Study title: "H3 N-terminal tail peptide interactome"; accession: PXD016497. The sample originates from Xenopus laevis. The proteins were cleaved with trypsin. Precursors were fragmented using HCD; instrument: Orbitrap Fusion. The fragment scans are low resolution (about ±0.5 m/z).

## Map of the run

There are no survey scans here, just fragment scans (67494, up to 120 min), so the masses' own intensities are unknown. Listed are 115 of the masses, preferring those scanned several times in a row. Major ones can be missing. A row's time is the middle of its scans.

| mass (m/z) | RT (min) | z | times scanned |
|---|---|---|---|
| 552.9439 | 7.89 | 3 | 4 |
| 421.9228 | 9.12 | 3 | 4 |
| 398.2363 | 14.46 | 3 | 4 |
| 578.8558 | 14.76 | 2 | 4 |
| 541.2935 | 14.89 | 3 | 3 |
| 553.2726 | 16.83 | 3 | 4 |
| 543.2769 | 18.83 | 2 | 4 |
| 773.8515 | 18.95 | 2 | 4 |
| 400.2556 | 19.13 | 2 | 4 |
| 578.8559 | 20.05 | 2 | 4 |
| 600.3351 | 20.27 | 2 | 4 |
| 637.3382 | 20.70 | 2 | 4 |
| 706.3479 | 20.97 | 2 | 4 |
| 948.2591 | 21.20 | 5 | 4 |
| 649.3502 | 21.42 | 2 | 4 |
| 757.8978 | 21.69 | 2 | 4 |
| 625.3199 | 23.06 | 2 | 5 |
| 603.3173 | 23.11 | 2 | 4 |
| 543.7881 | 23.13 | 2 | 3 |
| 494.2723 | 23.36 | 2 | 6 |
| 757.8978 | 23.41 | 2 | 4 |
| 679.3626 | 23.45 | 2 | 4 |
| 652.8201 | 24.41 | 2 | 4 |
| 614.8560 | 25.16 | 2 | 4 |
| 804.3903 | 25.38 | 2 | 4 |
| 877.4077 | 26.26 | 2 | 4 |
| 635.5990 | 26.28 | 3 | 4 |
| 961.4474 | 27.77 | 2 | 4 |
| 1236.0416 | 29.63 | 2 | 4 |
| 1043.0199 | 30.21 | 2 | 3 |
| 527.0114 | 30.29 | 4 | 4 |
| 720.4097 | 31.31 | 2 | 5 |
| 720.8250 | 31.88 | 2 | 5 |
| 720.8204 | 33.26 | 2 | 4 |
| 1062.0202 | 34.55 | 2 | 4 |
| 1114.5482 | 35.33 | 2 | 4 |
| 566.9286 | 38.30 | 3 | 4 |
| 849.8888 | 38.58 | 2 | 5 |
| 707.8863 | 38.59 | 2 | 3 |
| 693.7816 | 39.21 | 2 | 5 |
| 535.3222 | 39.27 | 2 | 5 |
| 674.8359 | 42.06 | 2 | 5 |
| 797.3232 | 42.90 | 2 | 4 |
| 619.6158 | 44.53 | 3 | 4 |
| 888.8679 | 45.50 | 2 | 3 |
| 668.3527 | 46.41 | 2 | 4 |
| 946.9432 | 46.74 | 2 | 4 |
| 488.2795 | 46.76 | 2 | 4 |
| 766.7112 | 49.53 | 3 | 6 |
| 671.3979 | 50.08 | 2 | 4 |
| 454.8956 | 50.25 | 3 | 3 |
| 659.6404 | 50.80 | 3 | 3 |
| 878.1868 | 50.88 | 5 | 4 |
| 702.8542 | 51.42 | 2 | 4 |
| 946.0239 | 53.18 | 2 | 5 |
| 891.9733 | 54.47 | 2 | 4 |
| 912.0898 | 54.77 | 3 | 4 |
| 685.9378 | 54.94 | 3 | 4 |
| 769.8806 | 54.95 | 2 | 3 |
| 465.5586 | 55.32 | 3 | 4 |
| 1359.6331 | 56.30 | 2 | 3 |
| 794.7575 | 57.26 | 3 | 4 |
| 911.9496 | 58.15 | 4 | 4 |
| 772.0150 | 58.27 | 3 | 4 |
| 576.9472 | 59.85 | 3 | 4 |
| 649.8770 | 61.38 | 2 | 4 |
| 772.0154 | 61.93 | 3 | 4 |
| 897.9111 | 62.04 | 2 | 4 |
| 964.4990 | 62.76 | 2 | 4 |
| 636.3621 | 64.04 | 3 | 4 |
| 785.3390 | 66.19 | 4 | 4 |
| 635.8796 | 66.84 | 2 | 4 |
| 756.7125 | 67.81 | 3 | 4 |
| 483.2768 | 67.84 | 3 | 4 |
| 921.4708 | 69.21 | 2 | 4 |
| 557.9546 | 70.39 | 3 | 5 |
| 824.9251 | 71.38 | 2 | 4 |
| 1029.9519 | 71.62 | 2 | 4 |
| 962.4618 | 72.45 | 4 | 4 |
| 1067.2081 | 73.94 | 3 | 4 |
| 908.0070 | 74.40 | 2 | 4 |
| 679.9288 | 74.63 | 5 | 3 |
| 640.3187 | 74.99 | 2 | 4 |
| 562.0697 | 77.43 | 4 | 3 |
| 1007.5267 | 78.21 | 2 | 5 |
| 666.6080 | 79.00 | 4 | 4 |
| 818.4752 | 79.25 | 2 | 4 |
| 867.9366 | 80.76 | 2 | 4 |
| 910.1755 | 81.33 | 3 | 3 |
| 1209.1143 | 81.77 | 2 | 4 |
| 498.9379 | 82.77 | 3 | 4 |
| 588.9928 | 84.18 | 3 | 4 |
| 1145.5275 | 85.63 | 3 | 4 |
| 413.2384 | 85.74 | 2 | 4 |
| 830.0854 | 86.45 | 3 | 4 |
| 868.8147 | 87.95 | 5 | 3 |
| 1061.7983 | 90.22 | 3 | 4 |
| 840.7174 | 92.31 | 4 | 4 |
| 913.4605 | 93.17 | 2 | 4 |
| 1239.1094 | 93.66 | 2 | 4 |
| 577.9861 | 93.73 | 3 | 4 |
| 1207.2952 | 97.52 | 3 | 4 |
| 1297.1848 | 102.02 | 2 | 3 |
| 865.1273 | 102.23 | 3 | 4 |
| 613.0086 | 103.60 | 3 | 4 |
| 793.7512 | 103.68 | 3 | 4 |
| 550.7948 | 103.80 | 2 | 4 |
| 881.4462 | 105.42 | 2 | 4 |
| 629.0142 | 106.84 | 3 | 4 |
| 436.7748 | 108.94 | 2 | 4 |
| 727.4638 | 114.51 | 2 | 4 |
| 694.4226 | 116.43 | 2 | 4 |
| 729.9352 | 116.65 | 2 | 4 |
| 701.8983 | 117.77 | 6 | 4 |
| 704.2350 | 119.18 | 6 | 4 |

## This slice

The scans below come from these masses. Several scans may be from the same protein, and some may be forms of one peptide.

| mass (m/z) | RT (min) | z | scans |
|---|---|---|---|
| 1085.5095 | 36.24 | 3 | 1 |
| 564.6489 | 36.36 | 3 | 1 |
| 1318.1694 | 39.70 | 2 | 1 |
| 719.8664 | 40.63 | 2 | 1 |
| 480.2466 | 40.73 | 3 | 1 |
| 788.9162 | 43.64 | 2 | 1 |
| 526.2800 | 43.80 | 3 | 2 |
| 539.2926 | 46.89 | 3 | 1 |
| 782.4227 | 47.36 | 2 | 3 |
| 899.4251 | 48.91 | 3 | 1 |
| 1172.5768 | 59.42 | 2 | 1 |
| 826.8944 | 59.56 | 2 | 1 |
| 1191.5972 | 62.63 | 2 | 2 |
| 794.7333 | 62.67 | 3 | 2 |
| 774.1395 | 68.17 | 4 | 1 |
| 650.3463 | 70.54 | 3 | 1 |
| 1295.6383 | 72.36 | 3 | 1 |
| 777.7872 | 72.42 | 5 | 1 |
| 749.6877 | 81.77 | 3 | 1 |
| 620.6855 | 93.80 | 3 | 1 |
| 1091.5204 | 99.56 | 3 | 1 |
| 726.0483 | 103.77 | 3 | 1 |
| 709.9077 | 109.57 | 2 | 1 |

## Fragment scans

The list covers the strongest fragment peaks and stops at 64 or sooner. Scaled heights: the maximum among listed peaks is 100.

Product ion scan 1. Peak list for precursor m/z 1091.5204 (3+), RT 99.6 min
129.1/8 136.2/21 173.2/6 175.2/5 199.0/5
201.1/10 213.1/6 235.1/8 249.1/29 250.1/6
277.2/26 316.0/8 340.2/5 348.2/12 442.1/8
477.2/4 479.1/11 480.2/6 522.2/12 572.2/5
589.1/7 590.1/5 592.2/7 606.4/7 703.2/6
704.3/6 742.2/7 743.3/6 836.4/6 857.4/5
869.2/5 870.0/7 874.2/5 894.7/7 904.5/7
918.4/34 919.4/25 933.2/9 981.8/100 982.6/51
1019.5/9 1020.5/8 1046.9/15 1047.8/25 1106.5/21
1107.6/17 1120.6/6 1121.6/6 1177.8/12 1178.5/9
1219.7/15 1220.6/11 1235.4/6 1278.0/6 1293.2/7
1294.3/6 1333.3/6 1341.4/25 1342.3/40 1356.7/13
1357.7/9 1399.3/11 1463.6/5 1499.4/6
First choice: IYAEDPDN[+0.9840]NFMPGAGPLLHLSTPPSDVFTR
Match confidence: favoured, 80%
Lower-ranked matches: IYAEDPDNN[+0.9840]FMPGAGPLLHLSTPPSDVFTR, outside chance, 10%
The doubt is over which residue is modified.
Fragment matches (first sequence):
- imm. Y, 136.2
- y1, 175.2
- a2, 249.1
- b2, 277.2
- b3, 348.2
- b4, 477.2
- y4, 522.2
- b5, 592.2
- y16++, 869.2
- y17++, 904.5
- y8, 918.4
- y18++, 933.2
- y19++, 981.8
- y9, 1019.5
- y20++, 1046.9
- y10, 1106.5
- y10 isotope, 1107.6
- y21++, 1120.6
- y22++, 1177.8
- b22++, 1178.5
- y11, 1219.7
- y11 isotope, 1220.6
- y23++, 1235.4
- y25++, 1341.4
- y12, 1356.7
- y12 isotope, 1357.7

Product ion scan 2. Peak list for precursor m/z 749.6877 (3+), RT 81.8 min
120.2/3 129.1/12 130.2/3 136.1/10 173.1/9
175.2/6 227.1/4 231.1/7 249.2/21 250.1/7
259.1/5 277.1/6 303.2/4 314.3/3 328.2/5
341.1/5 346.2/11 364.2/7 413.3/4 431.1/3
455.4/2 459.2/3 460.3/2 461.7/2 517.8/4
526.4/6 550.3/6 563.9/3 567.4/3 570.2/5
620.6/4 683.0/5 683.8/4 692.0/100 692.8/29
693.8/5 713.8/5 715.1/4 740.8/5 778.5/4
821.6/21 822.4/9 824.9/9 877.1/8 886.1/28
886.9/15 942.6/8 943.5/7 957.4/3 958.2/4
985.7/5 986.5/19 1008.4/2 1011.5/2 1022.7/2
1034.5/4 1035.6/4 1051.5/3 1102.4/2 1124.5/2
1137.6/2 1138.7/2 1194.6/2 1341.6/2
First choice: EFSIESGDPFSPFAFSNGRR
Match confidence: probable, 90%
Fragment matches:
- imm. F, 120.2
- y1, 175.2
- a2, 249.2
- b2-H2O, 259.1
- b2, 277.1
- y2-NH3, 314.3
- b3-H2O, 346.2
- b3, 364.2
- b4-H2O, 459.2
- y9++, 526.4
- y12++, 692.0
- y15++, 821.6
- y16-H2O++, 877.1
- y16++, 886.1
- y17++, 942.6
- y9-NH3, 1034.5
- y9, 1051.5
- y10, 1138.7

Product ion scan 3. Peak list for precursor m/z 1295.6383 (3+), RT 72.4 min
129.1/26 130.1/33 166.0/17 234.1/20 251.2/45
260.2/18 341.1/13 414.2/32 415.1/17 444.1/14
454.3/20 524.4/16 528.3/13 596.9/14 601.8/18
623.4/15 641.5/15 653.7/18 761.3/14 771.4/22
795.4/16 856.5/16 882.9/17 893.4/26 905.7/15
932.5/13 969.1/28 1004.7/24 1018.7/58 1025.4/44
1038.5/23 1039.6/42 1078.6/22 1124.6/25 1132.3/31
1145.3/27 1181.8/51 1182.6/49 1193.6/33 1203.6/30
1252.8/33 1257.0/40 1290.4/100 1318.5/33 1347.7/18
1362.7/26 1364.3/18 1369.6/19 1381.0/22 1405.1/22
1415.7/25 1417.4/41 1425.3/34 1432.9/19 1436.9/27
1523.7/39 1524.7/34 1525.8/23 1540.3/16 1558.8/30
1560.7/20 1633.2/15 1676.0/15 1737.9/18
First choice: IHYNKDGSYDMQIQDKVLNVSGELVNEGDVTYIK
Match confidence: secure, 99%
Fragment matches:
- y1-H2O, 129.1
- b2, 251.2
- y2, 260.2
- b3, 414.2
- y4, 524.4
- b4, 528.3
- y5, 623.4
- b6, 771.4
- y7, 795.4
- b16++, 969.1
- b17++, 1018.7
- y9, 1038.5
- b9, 1078.6
- b19++, 1132.3
- b20++, 1181.8
- b10, 1193.6
- b23++, 1318.5
- y12-NH3, 1362.7
- b25-NH3++ or b25-H2O++, 1415.7
- y13, 1436.9
- y14, 1523.7
- y14 isotope, 1524.7

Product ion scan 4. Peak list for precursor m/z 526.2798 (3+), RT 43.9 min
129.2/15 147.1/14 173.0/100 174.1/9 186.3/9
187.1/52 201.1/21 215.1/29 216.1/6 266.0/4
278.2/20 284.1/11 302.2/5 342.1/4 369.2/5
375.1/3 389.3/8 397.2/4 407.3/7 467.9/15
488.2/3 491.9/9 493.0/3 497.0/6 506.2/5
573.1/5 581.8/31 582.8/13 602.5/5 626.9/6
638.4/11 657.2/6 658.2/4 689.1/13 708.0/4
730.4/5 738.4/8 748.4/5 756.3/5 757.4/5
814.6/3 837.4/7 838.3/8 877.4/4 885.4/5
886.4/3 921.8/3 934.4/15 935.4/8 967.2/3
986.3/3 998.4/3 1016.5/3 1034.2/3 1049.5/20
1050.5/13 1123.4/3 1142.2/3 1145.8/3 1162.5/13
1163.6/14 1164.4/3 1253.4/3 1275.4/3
First choice: SLTLLDGENKVEMK
Match confidence: secure, 99%
Fragment matches:
- y1-H2O, 129.2
- y1, 147.1
- a2, 173.0
- b2, 201.1
- y2, 278.2
- b3-H2O, 284.1
- b3, 302.2
- b4-H2O, 397.2
- y8++, 467.9
- y4-H2O, 488.2
- y4, 506.2
- y10++, 581.8
- y11++, 638.4
- y12++, 689.1
- y6-H2O, 730.4
- y6, 748.4
- y7, 877.4
- y8, 934.4
- y8 isotope, 935.4
- y9, 1049.5
- y9 isotope, 1050.5
- y10, 1162.5

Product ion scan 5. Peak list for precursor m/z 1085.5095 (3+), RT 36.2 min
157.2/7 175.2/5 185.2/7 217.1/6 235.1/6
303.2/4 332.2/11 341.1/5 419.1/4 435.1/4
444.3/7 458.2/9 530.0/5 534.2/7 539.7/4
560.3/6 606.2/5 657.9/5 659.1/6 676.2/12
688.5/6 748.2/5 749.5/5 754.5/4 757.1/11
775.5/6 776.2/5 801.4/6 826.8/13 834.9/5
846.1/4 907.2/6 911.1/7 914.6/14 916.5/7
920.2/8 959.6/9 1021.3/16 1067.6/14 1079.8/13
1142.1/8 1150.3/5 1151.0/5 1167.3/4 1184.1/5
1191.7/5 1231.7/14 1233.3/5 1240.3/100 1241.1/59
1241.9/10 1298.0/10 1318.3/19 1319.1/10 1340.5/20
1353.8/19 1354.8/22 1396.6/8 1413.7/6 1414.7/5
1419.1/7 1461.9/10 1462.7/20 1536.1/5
First choice: AIM[+15.9949]SEAGVPVIEGYHGDDQSDQHLKEQAGR as its M+1 isotope
Match confidence: probable, 85%
Lower-ranked matches: AIM[+15.9949]SEAGVPVIEGYHGDDQSDQ[+0.9840]HLKEQAGR, outside chance, 5%
The extra dalton could be deamidation or an isotope peak.
Fragment matches (first sequence):
- y1, 175.2
- b2, 185.2
- y3, 303.2
- b3, 332.2
- b4, 419.1
- y5, 560.3
- b7, 676.2
- y6, 688.5
- b8, 775.5
- y7, 801.4
- y16++, 911.1
- y18++ or b29-H2O+++, 1021.3
- y20++, 1142.1
- y21++, 1191.7
- y22++, 1240.3
- y24++, 1318.3
- y25++, 1353.8
- y12, 1396.6
- y27++, 1461.9

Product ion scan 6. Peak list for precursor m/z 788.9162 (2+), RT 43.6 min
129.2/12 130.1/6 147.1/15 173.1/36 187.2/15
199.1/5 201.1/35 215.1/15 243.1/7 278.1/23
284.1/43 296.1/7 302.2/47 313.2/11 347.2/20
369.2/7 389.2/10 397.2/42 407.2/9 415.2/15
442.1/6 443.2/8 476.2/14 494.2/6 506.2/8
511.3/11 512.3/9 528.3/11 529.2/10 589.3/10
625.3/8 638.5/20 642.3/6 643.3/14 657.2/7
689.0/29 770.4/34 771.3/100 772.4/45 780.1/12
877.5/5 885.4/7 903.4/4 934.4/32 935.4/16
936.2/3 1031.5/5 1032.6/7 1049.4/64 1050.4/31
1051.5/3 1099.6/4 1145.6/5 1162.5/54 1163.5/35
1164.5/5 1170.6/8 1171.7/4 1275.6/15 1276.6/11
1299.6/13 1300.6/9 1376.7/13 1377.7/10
Same neutral mass as scan 4, in a different charge state and at about the same time. The peaks in common include scan 4's y2, y4, y7, y8, y9, y10, y11++ and y12++.
First choice: SLTLLDGENKVEMK
Match confidence: secure, 99%
Fragment matches:
- y1, 147.1
- a2, 173.1
- b2, 201.1
- y2, 278.1
- b3-H2O, 284.1
- b3, 302.2
- b4-H2O, 397.2
- y3, 407.2
- b4, 415.2
- y4, 506.2
- b5-NH3, 511.3
- b5, 528.3
- b6-H2O, 625.3
- y11++, 638.5
- b6, 643.3
- y12++, 689.0
- p-H2O++, 780.1
- y7, 877.5
- y8, 934.4
- y8 isotope, 935.4
- y9-H2O, 1031.5
- y9, 1049.4
- y9 isotope, 1050.4
- y10-NH3, 1145.6
- y10, 1162.5
- y10 isotope, 1163.5
- b11, 1170.6
- b11 isotope, 1171.7
- y11, 1275.6
- y11 isotope, 1276.6
- b12, 1299.6
- b12 isotope, 1300.6
- y12, 1376.7
- y12 isotope, 1377.7

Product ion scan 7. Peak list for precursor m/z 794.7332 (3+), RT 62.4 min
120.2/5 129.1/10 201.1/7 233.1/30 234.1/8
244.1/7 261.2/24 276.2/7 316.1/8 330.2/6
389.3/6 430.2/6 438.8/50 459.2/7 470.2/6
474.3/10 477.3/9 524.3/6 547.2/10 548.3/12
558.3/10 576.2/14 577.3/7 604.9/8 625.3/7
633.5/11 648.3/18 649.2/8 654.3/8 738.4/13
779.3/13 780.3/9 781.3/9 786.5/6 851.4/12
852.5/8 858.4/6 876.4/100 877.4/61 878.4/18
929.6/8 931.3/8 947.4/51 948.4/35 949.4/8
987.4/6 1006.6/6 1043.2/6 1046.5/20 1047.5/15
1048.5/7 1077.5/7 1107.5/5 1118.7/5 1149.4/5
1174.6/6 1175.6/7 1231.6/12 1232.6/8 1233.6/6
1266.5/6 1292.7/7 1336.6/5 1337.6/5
First choice: FLSEVSTTGTQGGAVAPMTGTIEK
Match confidence: secure, 99%
Fragment matches:
- y1-H2O, 129.1
- a2, 233.1
- b2, 261.2
- y2, 276.2
- b3-H2O, 330.2
- y3, 389.3
- y8++, 438.8
- b4-H2O, 459.2
- y9++, 474.3
- b4, 477.3
- y5, 547.2
- a5, 548.3
- b5, 576.2
- b12++, 604.9
- b13++, 633.5
- y6, 648.3
- y6 isotope, 649.2
- y7, 779.3
- y7 isotope, 780.3
- y18-H2O++, 851.4
- y8-H2O, 858.4
- y8, 876.4
- y8 isotope, 877.4
- y9, 947.4
- y9 isotope, 948.4
- y10, 1046.5
- y10 isotope, 1047.5
- y12, 1174.6
- y13, 1231.6
- y13 isotope, 1232.6
- b14, 1336.6
- b14 isotope, 1337.6

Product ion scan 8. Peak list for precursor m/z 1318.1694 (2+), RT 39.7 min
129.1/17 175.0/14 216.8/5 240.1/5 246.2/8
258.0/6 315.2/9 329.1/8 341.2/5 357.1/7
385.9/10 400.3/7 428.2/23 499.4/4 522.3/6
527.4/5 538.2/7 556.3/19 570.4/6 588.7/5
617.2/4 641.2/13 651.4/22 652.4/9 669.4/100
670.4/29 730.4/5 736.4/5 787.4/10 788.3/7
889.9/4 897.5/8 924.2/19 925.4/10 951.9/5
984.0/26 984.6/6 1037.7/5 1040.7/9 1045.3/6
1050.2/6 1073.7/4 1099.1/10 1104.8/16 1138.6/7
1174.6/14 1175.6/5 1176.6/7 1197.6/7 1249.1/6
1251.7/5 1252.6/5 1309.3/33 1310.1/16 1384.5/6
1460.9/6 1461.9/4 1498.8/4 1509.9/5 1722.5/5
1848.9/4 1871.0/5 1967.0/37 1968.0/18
First choice: VAAGEKIPMTQEEITLHGHAFEAR
Match confidence: secure, 99%
Fragment matches:
- y1, 175.0
- y2, 246.2
- a5, 400.3
- b5, 428.2
- y4, 522.3
- b6-H2O, 538.2
- b6, 556.3
- b7-H2O, 651.4
- b7, 669.4
- b7 isotope, 670.4
- y6, 730.4
- y7, 787.4
- b9, 897.5
- y17++, 984.0
- y9, 1037.7
- y18++, 1040.7
- y19++, 1104.8
- y10, 1138.6
- y21++, 1197.6
- y11, 1251.7
- p-H2O++, 1309.3
- y13, 1509.9
- b17, 1848.9
- y17, 1967.0
- y17 isotope, 1968.0

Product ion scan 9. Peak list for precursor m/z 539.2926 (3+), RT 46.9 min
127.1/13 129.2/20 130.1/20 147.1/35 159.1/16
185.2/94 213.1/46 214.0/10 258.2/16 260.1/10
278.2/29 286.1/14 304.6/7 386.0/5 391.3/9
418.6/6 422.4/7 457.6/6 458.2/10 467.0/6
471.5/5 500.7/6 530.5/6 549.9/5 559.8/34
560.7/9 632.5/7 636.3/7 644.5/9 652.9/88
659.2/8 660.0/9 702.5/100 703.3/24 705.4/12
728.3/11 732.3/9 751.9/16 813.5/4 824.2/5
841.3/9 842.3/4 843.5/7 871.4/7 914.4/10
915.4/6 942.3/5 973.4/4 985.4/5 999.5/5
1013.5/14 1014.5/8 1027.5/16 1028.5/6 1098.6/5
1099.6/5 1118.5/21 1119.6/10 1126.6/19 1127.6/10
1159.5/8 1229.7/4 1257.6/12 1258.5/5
First choice: LVVWGEDRQAALMK
Match confidence: secure, 99%
Fragment matches:
- y1-H2O, 129.2
- y1, 147.1
- imm. W, 159.1
- a2, 185.2
- b2, 213.1
- y2-H2O, 260.1
- y2, 278.2
- y3, 391.3
- y8++, 467.0
- y10++, 559.8
- y11++, 652.9
- y12++, 702.5
- y13++, 751.9
- y8-H2O, 914.4
- y8-H2O isotope, 915.4
- y10, 1118.5
- y10 isotope, 1119.6

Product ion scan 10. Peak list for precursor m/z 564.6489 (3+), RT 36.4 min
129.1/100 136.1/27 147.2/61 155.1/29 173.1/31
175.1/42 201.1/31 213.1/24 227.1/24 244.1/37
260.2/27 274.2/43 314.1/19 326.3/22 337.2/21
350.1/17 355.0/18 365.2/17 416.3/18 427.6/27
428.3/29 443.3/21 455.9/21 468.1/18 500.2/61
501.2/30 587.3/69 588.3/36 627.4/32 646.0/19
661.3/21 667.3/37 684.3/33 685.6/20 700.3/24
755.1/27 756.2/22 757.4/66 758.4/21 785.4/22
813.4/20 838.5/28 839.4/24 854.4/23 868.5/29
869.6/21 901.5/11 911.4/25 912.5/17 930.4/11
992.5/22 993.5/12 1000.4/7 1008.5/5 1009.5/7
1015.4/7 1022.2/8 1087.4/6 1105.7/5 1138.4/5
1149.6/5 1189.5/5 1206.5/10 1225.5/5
First choice: KIIEEAPGPGISPEVR
Match confidence: secure, 99%
Fragment matches:
- y1, 175.1
- y2, 274.2
- b3-H2O, 337.2
- y8++, 427.6
- b9++, 468.1
- y4, 500.2
- y5, 587.3
- y5 isotope, 588.3
- b6-NH3, 667.3
- b6, 684.3
- y6, 700.3
- y7, 757.4
- y7 isotope, 758.4
- b8, 838.5
- y8, 854.4
- y9, 911.4
- y9 isotope, 912.5
- b10, 992.5
- b10 isotope, 993.5
- y10, 1008.5
- b11-H2O, 1087.4
- b11, 1105.7

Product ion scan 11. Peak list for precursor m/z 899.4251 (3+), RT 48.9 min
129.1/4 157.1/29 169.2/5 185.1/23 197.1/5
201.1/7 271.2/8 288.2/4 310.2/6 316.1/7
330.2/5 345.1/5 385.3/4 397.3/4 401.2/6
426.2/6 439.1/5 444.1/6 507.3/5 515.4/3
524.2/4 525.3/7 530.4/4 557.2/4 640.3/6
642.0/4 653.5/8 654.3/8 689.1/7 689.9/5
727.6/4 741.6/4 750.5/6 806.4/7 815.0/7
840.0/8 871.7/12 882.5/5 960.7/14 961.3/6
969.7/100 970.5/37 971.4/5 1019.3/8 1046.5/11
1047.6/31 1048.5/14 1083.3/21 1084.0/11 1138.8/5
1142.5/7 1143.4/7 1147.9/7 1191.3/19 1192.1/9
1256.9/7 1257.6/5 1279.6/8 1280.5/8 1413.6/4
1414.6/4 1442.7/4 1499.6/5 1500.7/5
First choice: AIMSEAGVPVIEGYHGDDQSDQHLK
Match confidence: secure, 99%
Fragment matches:
- y1-H2O, 129.1
- a2, 157.1
- b2, 185.1
- a3, 288.2
- b3, 316.1
- b4-H2O, 385.3
- y3, 397.3
- y4-H2O, 507.3
- y4, 525.3
- y5, 640.3
- y13++, 750.5
- y14++, 815.0
- y15++, 871.7
- y17-H2O++, 960.7
- y17++, 969.7
- y8, 970.5
- y8 isotope, 971.4
- y19++, 1047.6
- y20++, 1083.3
- y10, 1142.5
- y22++, 1191.3
- y11, 1279.6
- y12, 1442.7
- y13, 1499.6
- y13 isotope, 1500.7

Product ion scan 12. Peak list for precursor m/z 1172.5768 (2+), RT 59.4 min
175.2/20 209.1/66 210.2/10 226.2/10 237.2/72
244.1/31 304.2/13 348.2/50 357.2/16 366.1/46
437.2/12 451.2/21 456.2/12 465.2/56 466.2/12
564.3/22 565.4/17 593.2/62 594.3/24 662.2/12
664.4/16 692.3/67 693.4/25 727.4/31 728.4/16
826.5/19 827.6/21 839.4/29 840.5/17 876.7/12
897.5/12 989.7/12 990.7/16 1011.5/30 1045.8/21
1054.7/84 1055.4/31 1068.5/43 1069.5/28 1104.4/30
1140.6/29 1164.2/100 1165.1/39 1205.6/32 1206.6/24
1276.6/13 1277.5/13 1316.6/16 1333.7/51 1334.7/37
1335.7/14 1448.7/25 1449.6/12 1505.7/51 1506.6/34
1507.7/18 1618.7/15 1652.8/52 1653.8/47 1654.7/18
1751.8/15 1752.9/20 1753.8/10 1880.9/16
First choice: HVEVQVFGDQHGNAVYLFER
Match confidence: secure, 99%
Fragment matches:
- y1, 175.2
- a2, 209.1
- b2, 237.2
- y2, 304.2
- b3-H2O, 348.2
- b3, 366.1
- a4, 437.2
- y3, 451.2
- b4, 465.2
- b4 isotope, 466.2
- y4, 564.3
- b5, 593.2
- b5 isotope, 594.3
- a6, 664.4
- b6, 692.3
- b6 isotope, 693.4
- y5, 727.4
- y5 isotope, 728.4
- y6, 826.5
- b7, 839.4
- b7 isotope, 840.5
- y15++, 876.7
- y7, 897.5
- y8 or b9, 1011.5
- y18++, 1054.7
- y9, 1068.5
- y9 isotope, 1069.5
- y10, 1205.6
- y10 isotope, 1206.6
- b11, 1276.6
- b11 isotope, 1277.5
- b12-NH3 or y11-NH3, 1316.6
- y11, 1333.7
- y11 isotope, 1334.7
- y12, 1448.7
- y12 isotope, 1449.6
- y13, 1505.7
- y13 isotope, 1506.6
- y14, 1652.8
- y14 isotope, 1653.8
- y15, 1751.8

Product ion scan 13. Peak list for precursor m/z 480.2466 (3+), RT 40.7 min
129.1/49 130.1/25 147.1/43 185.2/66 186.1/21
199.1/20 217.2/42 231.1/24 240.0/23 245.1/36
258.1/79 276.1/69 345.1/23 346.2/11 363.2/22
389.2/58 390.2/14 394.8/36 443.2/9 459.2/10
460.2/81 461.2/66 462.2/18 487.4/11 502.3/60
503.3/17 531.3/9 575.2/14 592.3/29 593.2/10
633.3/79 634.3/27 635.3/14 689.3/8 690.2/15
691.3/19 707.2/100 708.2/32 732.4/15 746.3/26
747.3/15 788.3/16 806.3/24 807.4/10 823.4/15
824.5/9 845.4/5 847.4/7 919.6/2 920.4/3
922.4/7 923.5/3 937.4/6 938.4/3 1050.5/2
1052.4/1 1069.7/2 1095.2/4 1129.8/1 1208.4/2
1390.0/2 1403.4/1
First choice: KSFNDDVMLIEK
Match confidence: secure, 99%
Fragment matches:
- y1-H2O, 129.1
- y1, 147.1
- b2-NH3, 199.1
- y2-H2O, 258.1
- y2, 276.1
- b3-H2O or b6-H2O++, 345.1
- b3, 363.2
- y3, 389.2
- y3 isotope, 390.2
- b7-H2O++, 394.8
- b4-H2O, 459.2
- b4-NH3 or b8-H2O++, 460.2
- y4, 502.3
- y4 isotope, 503.3
- b5-NH3, 575.2
- b5, 592.3
- b5 isotope, 593.2
- y5, 633.3
- y5 isotope, 634.3
- b6-H2O, 689.3
- b6-NH3, 690.2
- b6, 707.2
- b6 isotope, 708.2
- y6, 732.4
- b7-H2O, 788.3
- b7, 806.3
- b7 isotope, 807.4
- y7, 847.4
- b8-NH3, 920.4
- b8, 937.4
- b8 isotope, 938.4
- b9, 1050.5

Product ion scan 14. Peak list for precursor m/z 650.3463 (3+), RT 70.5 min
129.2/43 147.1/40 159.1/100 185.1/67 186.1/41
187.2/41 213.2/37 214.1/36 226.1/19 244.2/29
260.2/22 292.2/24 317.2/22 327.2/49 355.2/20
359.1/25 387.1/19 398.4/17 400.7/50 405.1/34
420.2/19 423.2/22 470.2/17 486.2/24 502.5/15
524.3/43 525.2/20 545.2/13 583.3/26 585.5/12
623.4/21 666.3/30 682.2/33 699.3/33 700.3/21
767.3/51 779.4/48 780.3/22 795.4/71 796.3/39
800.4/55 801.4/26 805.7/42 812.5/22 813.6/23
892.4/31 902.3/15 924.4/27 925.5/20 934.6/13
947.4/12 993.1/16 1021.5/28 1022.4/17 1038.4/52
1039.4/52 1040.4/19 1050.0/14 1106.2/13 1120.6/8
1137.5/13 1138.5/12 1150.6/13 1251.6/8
Against scan 3, this peptide measures about 1935.88 Da lighter. Shared peaks include that scan's y2, y4, y5, y7 and y9.
First choice: VLNVSGELVNEGDVTYIK
Match confidence: secure, 99%
Fragment matches:
- y1, 147.1
- a2, 185.1
- b2, 213.2
- y2, 260.2
- b3, 327.2
- y7++, 398.4
- y3, 423.2
- y4, 524.3
- y4 isotope, 525.2
- y5, 623.4
- b7, 699.3
- y7, 795.4
- y7 isotope, 796.3
- b17++, 902.3
- y8, 924.4
- y9, 1038.4
- y10-NH3, 1120.6
- y10, 1137.5
- y10 isotope, 1138.5

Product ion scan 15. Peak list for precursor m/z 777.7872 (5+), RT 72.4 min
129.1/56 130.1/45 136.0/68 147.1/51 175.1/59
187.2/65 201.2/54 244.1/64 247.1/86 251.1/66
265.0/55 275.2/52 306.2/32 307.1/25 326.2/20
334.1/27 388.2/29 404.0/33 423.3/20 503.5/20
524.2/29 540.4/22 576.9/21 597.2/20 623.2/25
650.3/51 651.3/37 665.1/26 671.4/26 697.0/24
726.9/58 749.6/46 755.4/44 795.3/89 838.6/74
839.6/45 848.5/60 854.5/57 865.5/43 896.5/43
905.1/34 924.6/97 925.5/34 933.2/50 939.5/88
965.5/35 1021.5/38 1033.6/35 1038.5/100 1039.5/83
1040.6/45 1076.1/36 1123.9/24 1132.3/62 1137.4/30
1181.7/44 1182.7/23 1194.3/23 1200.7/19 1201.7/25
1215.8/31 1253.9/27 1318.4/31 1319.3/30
Same neutral mass as scan 3, at another charge and at about the same time. The peaks in common include that scan's b2, b19++, b20++, b23++, y4, y5, y7 and y9.
First choice: IHYNKDGSYDMQIQDKVLNVSGELVNEGDVTYIK
Match confidence: secure, 99%
Fragment matches:
- imm. Y, 136.0
- y1, 147.1
- b2, 251.1
- y3, 423.3
- y4, 524.2
- b10++, 597.2
- y5, 623.2
- b12++, 726.9
- y7, 795.3
- y23+++, 854.5
- b15++, 905.1
- y8, 924.6
- y9, 1038.5
- y9 isotope, 1039.5
- b19++, 1132.3
- y10, 1137.4
- b20++, 1181.7
- b22++, 1253.9
- b23++, 1318.4

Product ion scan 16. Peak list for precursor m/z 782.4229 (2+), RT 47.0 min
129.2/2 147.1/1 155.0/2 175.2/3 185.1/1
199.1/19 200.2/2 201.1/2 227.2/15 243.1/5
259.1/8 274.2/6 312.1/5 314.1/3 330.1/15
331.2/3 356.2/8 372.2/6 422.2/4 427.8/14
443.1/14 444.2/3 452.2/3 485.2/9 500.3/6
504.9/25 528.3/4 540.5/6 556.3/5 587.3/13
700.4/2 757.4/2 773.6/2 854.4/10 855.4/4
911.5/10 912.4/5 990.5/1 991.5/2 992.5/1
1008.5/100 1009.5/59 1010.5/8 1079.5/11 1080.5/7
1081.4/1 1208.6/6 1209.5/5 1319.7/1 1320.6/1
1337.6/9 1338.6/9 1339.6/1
Against scan 10, the neutral mass is about 128.09 Da lighter. Recurring here: scan 10's y4, y5, y6, y7, y8, y8++, y9 and y10. Moved by the same mass: scan 10's b6 to 556.3 (b5 here).
First choice: IIEEAPGPGISPEVR
Match confidence: secure, 99%
Fragment matches:
- y1, 175.2
- a2, 199.1
- b2, 227.2
- y2, 274.2
- b3, 356.2
- y8++, 427.8
- b4, 485.2
- y4, 500.3
- y10++, 504.9
- a5, 528.3
- y11++, 540.5
- b5, 556.3
- y5, 587.3
- y6, 700.4
- y7, 757.4
- p-H2O++, 773.6
- y8, 854.4
- y8 isotope, 855.4
- y9, 911.5
- y9 isotope, 912.4
- y10-H2O, 990.5
- y10-NH3, 991.5
- y10-NH3 isotope, 992.5
- y10, 1008.5
- y10 isotope, 1009.5
- y11, 1079.5
- y11 isotope, 1080.5
- y12, 1208.6
- y12 isotope, 1209.5
- y13-H2O, 1319.7
- y13-NH3, 1320.6
- y13, 1337.6
- y13 isotope, 1338.6

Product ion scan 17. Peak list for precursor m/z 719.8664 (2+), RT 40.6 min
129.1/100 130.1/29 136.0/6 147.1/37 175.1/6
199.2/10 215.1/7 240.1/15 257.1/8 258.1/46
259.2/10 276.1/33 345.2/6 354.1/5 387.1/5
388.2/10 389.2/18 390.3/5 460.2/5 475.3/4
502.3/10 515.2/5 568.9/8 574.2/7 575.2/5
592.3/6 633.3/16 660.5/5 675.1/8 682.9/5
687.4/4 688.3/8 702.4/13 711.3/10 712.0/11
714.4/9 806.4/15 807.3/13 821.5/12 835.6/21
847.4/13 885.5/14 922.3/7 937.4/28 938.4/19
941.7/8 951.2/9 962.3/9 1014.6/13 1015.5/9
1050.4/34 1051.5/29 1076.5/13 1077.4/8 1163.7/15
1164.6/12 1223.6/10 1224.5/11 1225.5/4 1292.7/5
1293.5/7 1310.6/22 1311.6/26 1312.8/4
Same neutral mass as scan 13, in a different charge state and at about the same time. Recurring here: scan 13's b8, b9, y1, y2, y3, y4, y5 and y7.
First choice: KSFNDDVMLIEK
Match confidence: secure, 99%
Fragment matches:
- y1-H2O, 129.1
- y1, 147.1
- b2-NH3, 199.2
- y2-H2O, 258.1
- y2, 276.1
- b3-H2O, 345.2
- b6++, 354.1
- y3, 389.2
- y3 isotope, 390.3
- b4-NH3, 460.2
- y4, 502.3
- b5-H2O, 574.2
- b5, 592.3
- y5, 633.3
- y6-H2O, 714.4
- b7, 806.4
- y7, 847.4
- b8, 937.4
- b8 isotope, 938.4
- b9, 1050.4
- b9 isotope, 1051.5
- y9, 1076.5
- y9 isotope, 1077.4
- b10, 1163.7
- b10 isotope, 1164.6
- y10, 1223.6
- y11-NH3, 1293.5
- y11, 1310.6

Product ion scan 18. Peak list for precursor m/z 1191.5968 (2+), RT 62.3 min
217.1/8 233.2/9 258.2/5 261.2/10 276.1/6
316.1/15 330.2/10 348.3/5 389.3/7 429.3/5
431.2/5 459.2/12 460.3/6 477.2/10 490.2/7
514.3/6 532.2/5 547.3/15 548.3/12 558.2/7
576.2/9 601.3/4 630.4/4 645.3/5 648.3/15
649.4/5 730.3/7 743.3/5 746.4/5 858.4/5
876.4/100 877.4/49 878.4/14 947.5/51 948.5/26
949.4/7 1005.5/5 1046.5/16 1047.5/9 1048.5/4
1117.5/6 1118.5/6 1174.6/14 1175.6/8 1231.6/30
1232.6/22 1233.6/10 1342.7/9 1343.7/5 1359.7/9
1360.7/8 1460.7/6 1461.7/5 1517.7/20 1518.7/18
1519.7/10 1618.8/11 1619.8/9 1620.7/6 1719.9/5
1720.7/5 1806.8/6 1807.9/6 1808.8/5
Same neutral mass as scan 7, in a different charge state and at about the same time. Recurring here: that scan's y3, y5, y6, y8, y9, y10, y12 and y13.
First choice: FLSEVSTTGTQGGAVAPMTGTIEK
Match confidence: secure, 99%
Fragment matches:
- a2, 233.2
- y2-H2O, 258.2
- b2, 261.2
- y2, 276.1
- b3-H2O, 330.2
- b3, 348.3
- y3, 389.3
- b4-H2O, 459.2
- b4, 477.2
- y4, 490.2
- y5, 547.3
- b5-H2O, 558.2
- b5, 576.2
- y6-H2O, 630.4
- b6-H2O, 645.3
- y6, 648.3
- y6 isotope, 649.4
- b7-H2O, 746.4
- y8-H2O, 858.4
- y8, 876.4
- y8 isotope, 877.4
- y9, 947.5
- y9 isotope, 948.5
- b10-H2O, 1005.5
- y10, 1046.5
- y10 isotope, 1047.5
- y11, 1117.5
- y11 isotope, 1118.5
- y12, 1174.6
- y12 isotope, 1175.6
- y13, 1231.6
- y13 isotope, 1232.6
- y14-NH3, 1342.7
- y14-NH3 isotope, 1343.7
- y14, 1359.7
- y14 isotope, 1360.7
- y15, 1460.7
- y15 isotope, 1461.7
- y16, 1517.7
- y16 isotope, 1518.7
- y17, 1618.8
- y17 isotope, 1619.8
- y18, 1719.9
- y18 isotope, 1720.7
- y19, 1806.8

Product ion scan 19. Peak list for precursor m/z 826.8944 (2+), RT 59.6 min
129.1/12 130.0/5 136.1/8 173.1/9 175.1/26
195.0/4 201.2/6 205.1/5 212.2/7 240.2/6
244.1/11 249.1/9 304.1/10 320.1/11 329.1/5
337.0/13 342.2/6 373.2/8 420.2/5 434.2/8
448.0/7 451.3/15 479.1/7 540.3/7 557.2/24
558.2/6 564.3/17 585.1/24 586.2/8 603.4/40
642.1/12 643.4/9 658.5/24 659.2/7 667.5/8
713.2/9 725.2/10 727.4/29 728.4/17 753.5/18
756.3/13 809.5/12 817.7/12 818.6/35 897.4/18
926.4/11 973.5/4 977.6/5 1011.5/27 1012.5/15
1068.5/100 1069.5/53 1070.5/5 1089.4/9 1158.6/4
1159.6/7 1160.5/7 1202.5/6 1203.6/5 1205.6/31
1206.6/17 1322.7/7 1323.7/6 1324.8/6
Compared with scan 12, the neutral mass is about 691.36 Da lighter. Recurring here: that scan's y1, y2, y3, y4, y5, y7, y9 and y10. Moved by the same mass: scan 12's b11 to 585.1 (b5 here).
First choice: FGDQHGNAVYLFER
Match confidence: secure, 99%
Fragment matches:
- imm. Y, 136.1
- y1, 175.1
- b2, 205.1
- y2, 304.1
- b3, 320.1
- a4, 420.2
- y3-NH3, 434.2
- b4, 448.0
- y3, 451.3
- a5, 557.2
- y4, 564.3
- b5, 585.1
- b5 isotope, 586.2
- y10++, 603.4
- b6, 642.1
- y11-H2O++, 658.5
- y11++, 667.5
- y5, 727.4
- y5 isotope, 728.4
- y13++, 753.5
- b7, 756.3
- p-H2O++, 817.7
- y7, 897.4
- b9, 926.4
- y8, 1011.5
- y8 isotope, 1012.5
- y9, 1068.5
- y9 isotope, 1069.5
- b10, 1089.4
- b11, 1202.5
- b11 isotope, 1203.6
- y10, 1205.6
- y10 isotope, 1206.6

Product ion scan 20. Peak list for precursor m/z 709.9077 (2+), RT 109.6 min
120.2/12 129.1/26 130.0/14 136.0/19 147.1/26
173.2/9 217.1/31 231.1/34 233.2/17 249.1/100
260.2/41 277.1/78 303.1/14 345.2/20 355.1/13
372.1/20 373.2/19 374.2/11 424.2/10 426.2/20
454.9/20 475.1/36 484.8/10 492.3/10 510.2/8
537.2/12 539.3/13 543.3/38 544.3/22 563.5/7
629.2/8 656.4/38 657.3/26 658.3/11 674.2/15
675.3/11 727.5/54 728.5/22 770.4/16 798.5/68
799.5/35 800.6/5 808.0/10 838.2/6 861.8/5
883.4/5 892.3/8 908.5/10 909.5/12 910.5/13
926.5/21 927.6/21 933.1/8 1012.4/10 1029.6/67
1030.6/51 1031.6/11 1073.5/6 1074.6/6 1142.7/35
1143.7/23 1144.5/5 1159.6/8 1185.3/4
First choice: EFLCQAALGLILK
Match confidence: secure, 99%
Fragment matches:
- y1-H2O, 129.1
- y1, 147.1
- a2, 249.1
- y2, 260.2
- b2, 277.1
- y3-H2O, 355.1
- b3-H2O, 372.1
- b4-H2O, 475.1
- y5, 543.3
- y6, 656.4
- b6-H2O, 674.2
- y7, 727.5
- y7 isotope, 728.5
- y8, 798.5
- y8 isotope, 799.5
- y9-NH3, 909.5
- y9, 926.5
- y10, 1029.6
- y10 isotope, 1030.6
- y11, 1142.7
- y11 isotope, 1143.7
- b11, 1159.6

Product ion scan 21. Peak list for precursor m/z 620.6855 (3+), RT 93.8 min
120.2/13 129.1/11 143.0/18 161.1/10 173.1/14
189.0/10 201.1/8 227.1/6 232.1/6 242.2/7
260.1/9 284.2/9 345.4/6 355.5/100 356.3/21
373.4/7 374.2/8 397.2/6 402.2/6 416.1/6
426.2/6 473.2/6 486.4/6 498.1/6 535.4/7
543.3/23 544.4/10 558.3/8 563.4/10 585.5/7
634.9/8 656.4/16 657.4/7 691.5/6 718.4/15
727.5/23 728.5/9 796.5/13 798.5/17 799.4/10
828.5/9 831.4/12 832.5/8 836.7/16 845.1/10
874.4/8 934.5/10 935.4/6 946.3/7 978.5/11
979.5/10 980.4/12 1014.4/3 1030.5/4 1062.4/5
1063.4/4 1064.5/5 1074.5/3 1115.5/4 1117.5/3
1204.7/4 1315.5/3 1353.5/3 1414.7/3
Against scan 20, this peptide measures about 441.23 Da heavier. Shared peaks include scan 20's y2, y5, y6, y7 and y8. Shifted by that mass: that scan's b2 to 718.4 (b6 here).
First choice: STPREFLCQAALGLILK
Match confidence: secure, 99%
Fragment matches:
- imm. F, 120.2
- y1-H2O, 129.1
- a2, 161.1
- b2, 189.0
- y2-H2O, 242.2
- y2, 260.1
- y3, 373.4
- b7++, 416.1
- y4, 486.4
- y5, 543.3
- y5 isotope, 544.4
- y6, 656.4
- y6 isotope, 657.4
- b6, 718.4
- y7, 727.5
- y7 isotope, 728.5
- y8, 798.5
- y8 isotope, 799.4
- b7, 831.4
- b7 isotope, 832.5
- y15++, 836.7
- b8, 934.5
- b8 isotope, 935.4
- b9, 1062.4
- b9 isotope, 1063.4
- b10-H2O, 1115.5
- b11, 1204.7

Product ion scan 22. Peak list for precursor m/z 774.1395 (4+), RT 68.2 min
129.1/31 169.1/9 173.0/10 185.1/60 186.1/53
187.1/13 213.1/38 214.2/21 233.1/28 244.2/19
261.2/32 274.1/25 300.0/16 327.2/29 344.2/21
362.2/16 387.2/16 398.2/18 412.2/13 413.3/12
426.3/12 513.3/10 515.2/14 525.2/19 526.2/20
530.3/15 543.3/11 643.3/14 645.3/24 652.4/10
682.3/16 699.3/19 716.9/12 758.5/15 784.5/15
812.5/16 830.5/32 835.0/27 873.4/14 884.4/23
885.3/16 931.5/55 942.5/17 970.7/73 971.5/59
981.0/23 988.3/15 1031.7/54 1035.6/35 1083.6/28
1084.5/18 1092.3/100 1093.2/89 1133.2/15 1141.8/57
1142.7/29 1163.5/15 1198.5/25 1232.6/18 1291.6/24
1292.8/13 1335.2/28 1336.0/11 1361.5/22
Compared with scan 14, the neutral mass is about 1144.51 Da heavier. Recurring here: scan 14's b2, b3 and b7. Shifted by that mass, divided by the ion's charge: scan 14's y1 to 1291.6 (y12 here), y7++ to 970.7 (y18++ here).
First choice: VLNVSGELVNEGDVTYIKCS[-18.0106]VNGVM[+15.9949]CKPK
Match confidence: favoured, 80%
Fragment matches:
- y1-H2O, 129.1
- a2, 185.1
- b2, 213.1
- y2, 244.2
- b3, 327.2
- b4, 426.3
- b5, 513.3
- b7-NH3, 682.3
- b7, 699.3
- y14++ or a8, 784.5
- b8, 812.5
- y15++, 835.0
- y16++ or y25-H2O+++, 884.4
- y18++, 970.7
- y20++, 1092.3
- y21++, 1141.8
- y11, 1163.5
- y22++, 1198.5
- y12, 1291.6
- y12 isotope, 1292.8
- b26++, 1361.5

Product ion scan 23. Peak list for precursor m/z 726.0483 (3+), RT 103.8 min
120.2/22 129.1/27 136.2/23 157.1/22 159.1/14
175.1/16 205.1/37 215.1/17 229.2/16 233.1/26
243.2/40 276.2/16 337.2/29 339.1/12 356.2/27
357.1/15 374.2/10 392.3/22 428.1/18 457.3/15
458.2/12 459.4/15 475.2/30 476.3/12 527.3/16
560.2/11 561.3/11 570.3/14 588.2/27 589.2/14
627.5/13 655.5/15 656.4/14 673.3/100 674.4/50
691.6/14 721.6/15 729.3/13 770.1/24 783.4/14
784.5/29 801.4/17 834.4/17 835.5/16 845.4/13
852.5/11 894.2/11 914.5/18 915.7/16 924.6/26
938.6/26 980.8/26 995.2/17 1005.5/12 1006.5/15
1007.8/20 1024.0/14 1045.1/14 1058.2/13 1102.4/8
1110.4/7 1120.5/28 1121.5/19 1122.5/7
First choice: TMLELLNQLDGFQPTTQVK
Match confidence: secure, 99%
Fragment matches:
- imm. F, 120.2
- a2, 205.1
- b2, 233.1
- y6++, 337.2
- y3-H2O, 356.2
- y3, 374.2
- y4, 475.2
- y4 isotope, 476.3
- y10++, 561.3
- b5, 588.2
- b5 isotope, 589.2
- y6, 673.3
- y6 isotope, 674.4
- y7-H2O, 783.4
- y7, 801.4
- y9, 1005.5
- b18-H2O++, 1006.5
- y10-H2O, 1102.4
- y10, 1120.5
- y10 isotope, 1121.5

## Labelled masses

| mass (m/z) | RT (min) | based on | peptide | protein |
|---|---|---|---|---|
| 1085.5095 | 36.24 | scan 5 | AIM[+15.9949]SEAGVPVIEGYHGDDQSDQHLKEQAGR as its M+1 isotope | mccc1.S |
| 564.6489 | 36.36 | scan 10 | KIIEEAPGPGISPEVR | mccc1.S |
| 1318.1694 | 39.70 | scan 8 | VAAGEKIPMTQEEITLHGHAFEAR | mccc1.S |
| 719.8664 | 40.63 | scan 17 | KSFNDDVMLIEK | mccc1.S |
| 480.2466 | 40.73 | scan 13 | KSFNDDVMLIEK | mccc1.S |
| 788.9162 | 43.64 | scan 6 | SLTLLDGENKVEMK | mccc1.S |
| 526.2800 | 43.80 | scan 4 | SLTLLDGENKVEMK | mccc1.S |
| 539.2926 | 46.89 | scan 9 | LVVWGEDRQAALMK | mccc1.S |
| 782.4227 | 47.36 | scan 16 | IIEEAPGPGISPEVR | mccc1.S |
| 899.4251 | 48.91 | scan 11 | AIMSEAGVPVIEGYHGDDQSDQHLK | mccc1.S |
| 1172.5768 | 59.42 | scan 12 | HVEVQVFGDQHGNAVYLFER | mccc1.S |
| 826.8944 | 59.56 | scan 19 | FGDQHGNAVYLFER | mccc1.S |
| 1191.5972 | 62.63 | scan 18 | FLSEVSTTGTQGGAVAPMTGTIEK | mccc1.S |
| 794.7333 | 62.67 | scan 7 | FLSEVSTTGTQGGAVAPMTGTIEK | mccc1.S |
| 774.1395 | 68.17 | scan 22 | VLNVSGELVNEGDVTYIKCS[-18.0106]VNGVM[+15.9949]CKPK (uncertain) | mccc1.S, if the peptide is right |
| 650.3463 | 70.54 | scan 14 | VLNVSGELVNEGDVTYIK | mccc1.S |
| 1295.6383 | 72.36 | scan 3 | IHYNKDGSYDMQIQDKVLNVSGELVNEGDVTYIK | mccc1.S |
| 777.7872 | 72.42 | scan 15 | IHYNKDGSYDMQIQDKVLNVSGELVNEGDVTYIK | mccc1.S |
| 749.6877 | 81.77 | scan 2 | EFSIESGDPFSPFAFSNGRR | mccc1.S |
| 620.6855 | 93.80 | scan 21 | STPREFLCQAALGLILK | mccc1.S |
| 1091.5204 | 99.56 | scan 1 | IYAEDPDN[+0.9840]NFMPGAGPLLHLSTPPSDVFTR (site uncertain) | mccc1.S |
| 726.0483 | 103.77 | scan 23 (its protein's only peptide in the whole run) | TMLELLNQLDGFQPTTQVK | psmc3-b (rests on one peptide) |
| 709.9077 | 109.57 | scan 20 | EFLCQAALGLILK | mccc1.S |

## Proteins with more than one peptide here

- Scans 1, 2, 3, 4, 5, 6, 7, 8, 9, 10, 11, 12, 13, 14, 15, 16, 17, 18, 19, 20 and 21: 17 peptides of Methylcrotonoyl-CoA carboxylase subunit alpha, mitochondrial (mccc1.S, Q6GMB7). These scans cover residues 162-191, 231-242, 249-268, 278-293, 356-409, 431-444, 496-512, 519-538, 546-593 and 630-653 of its 716 residues. Scan 22 may belong here too.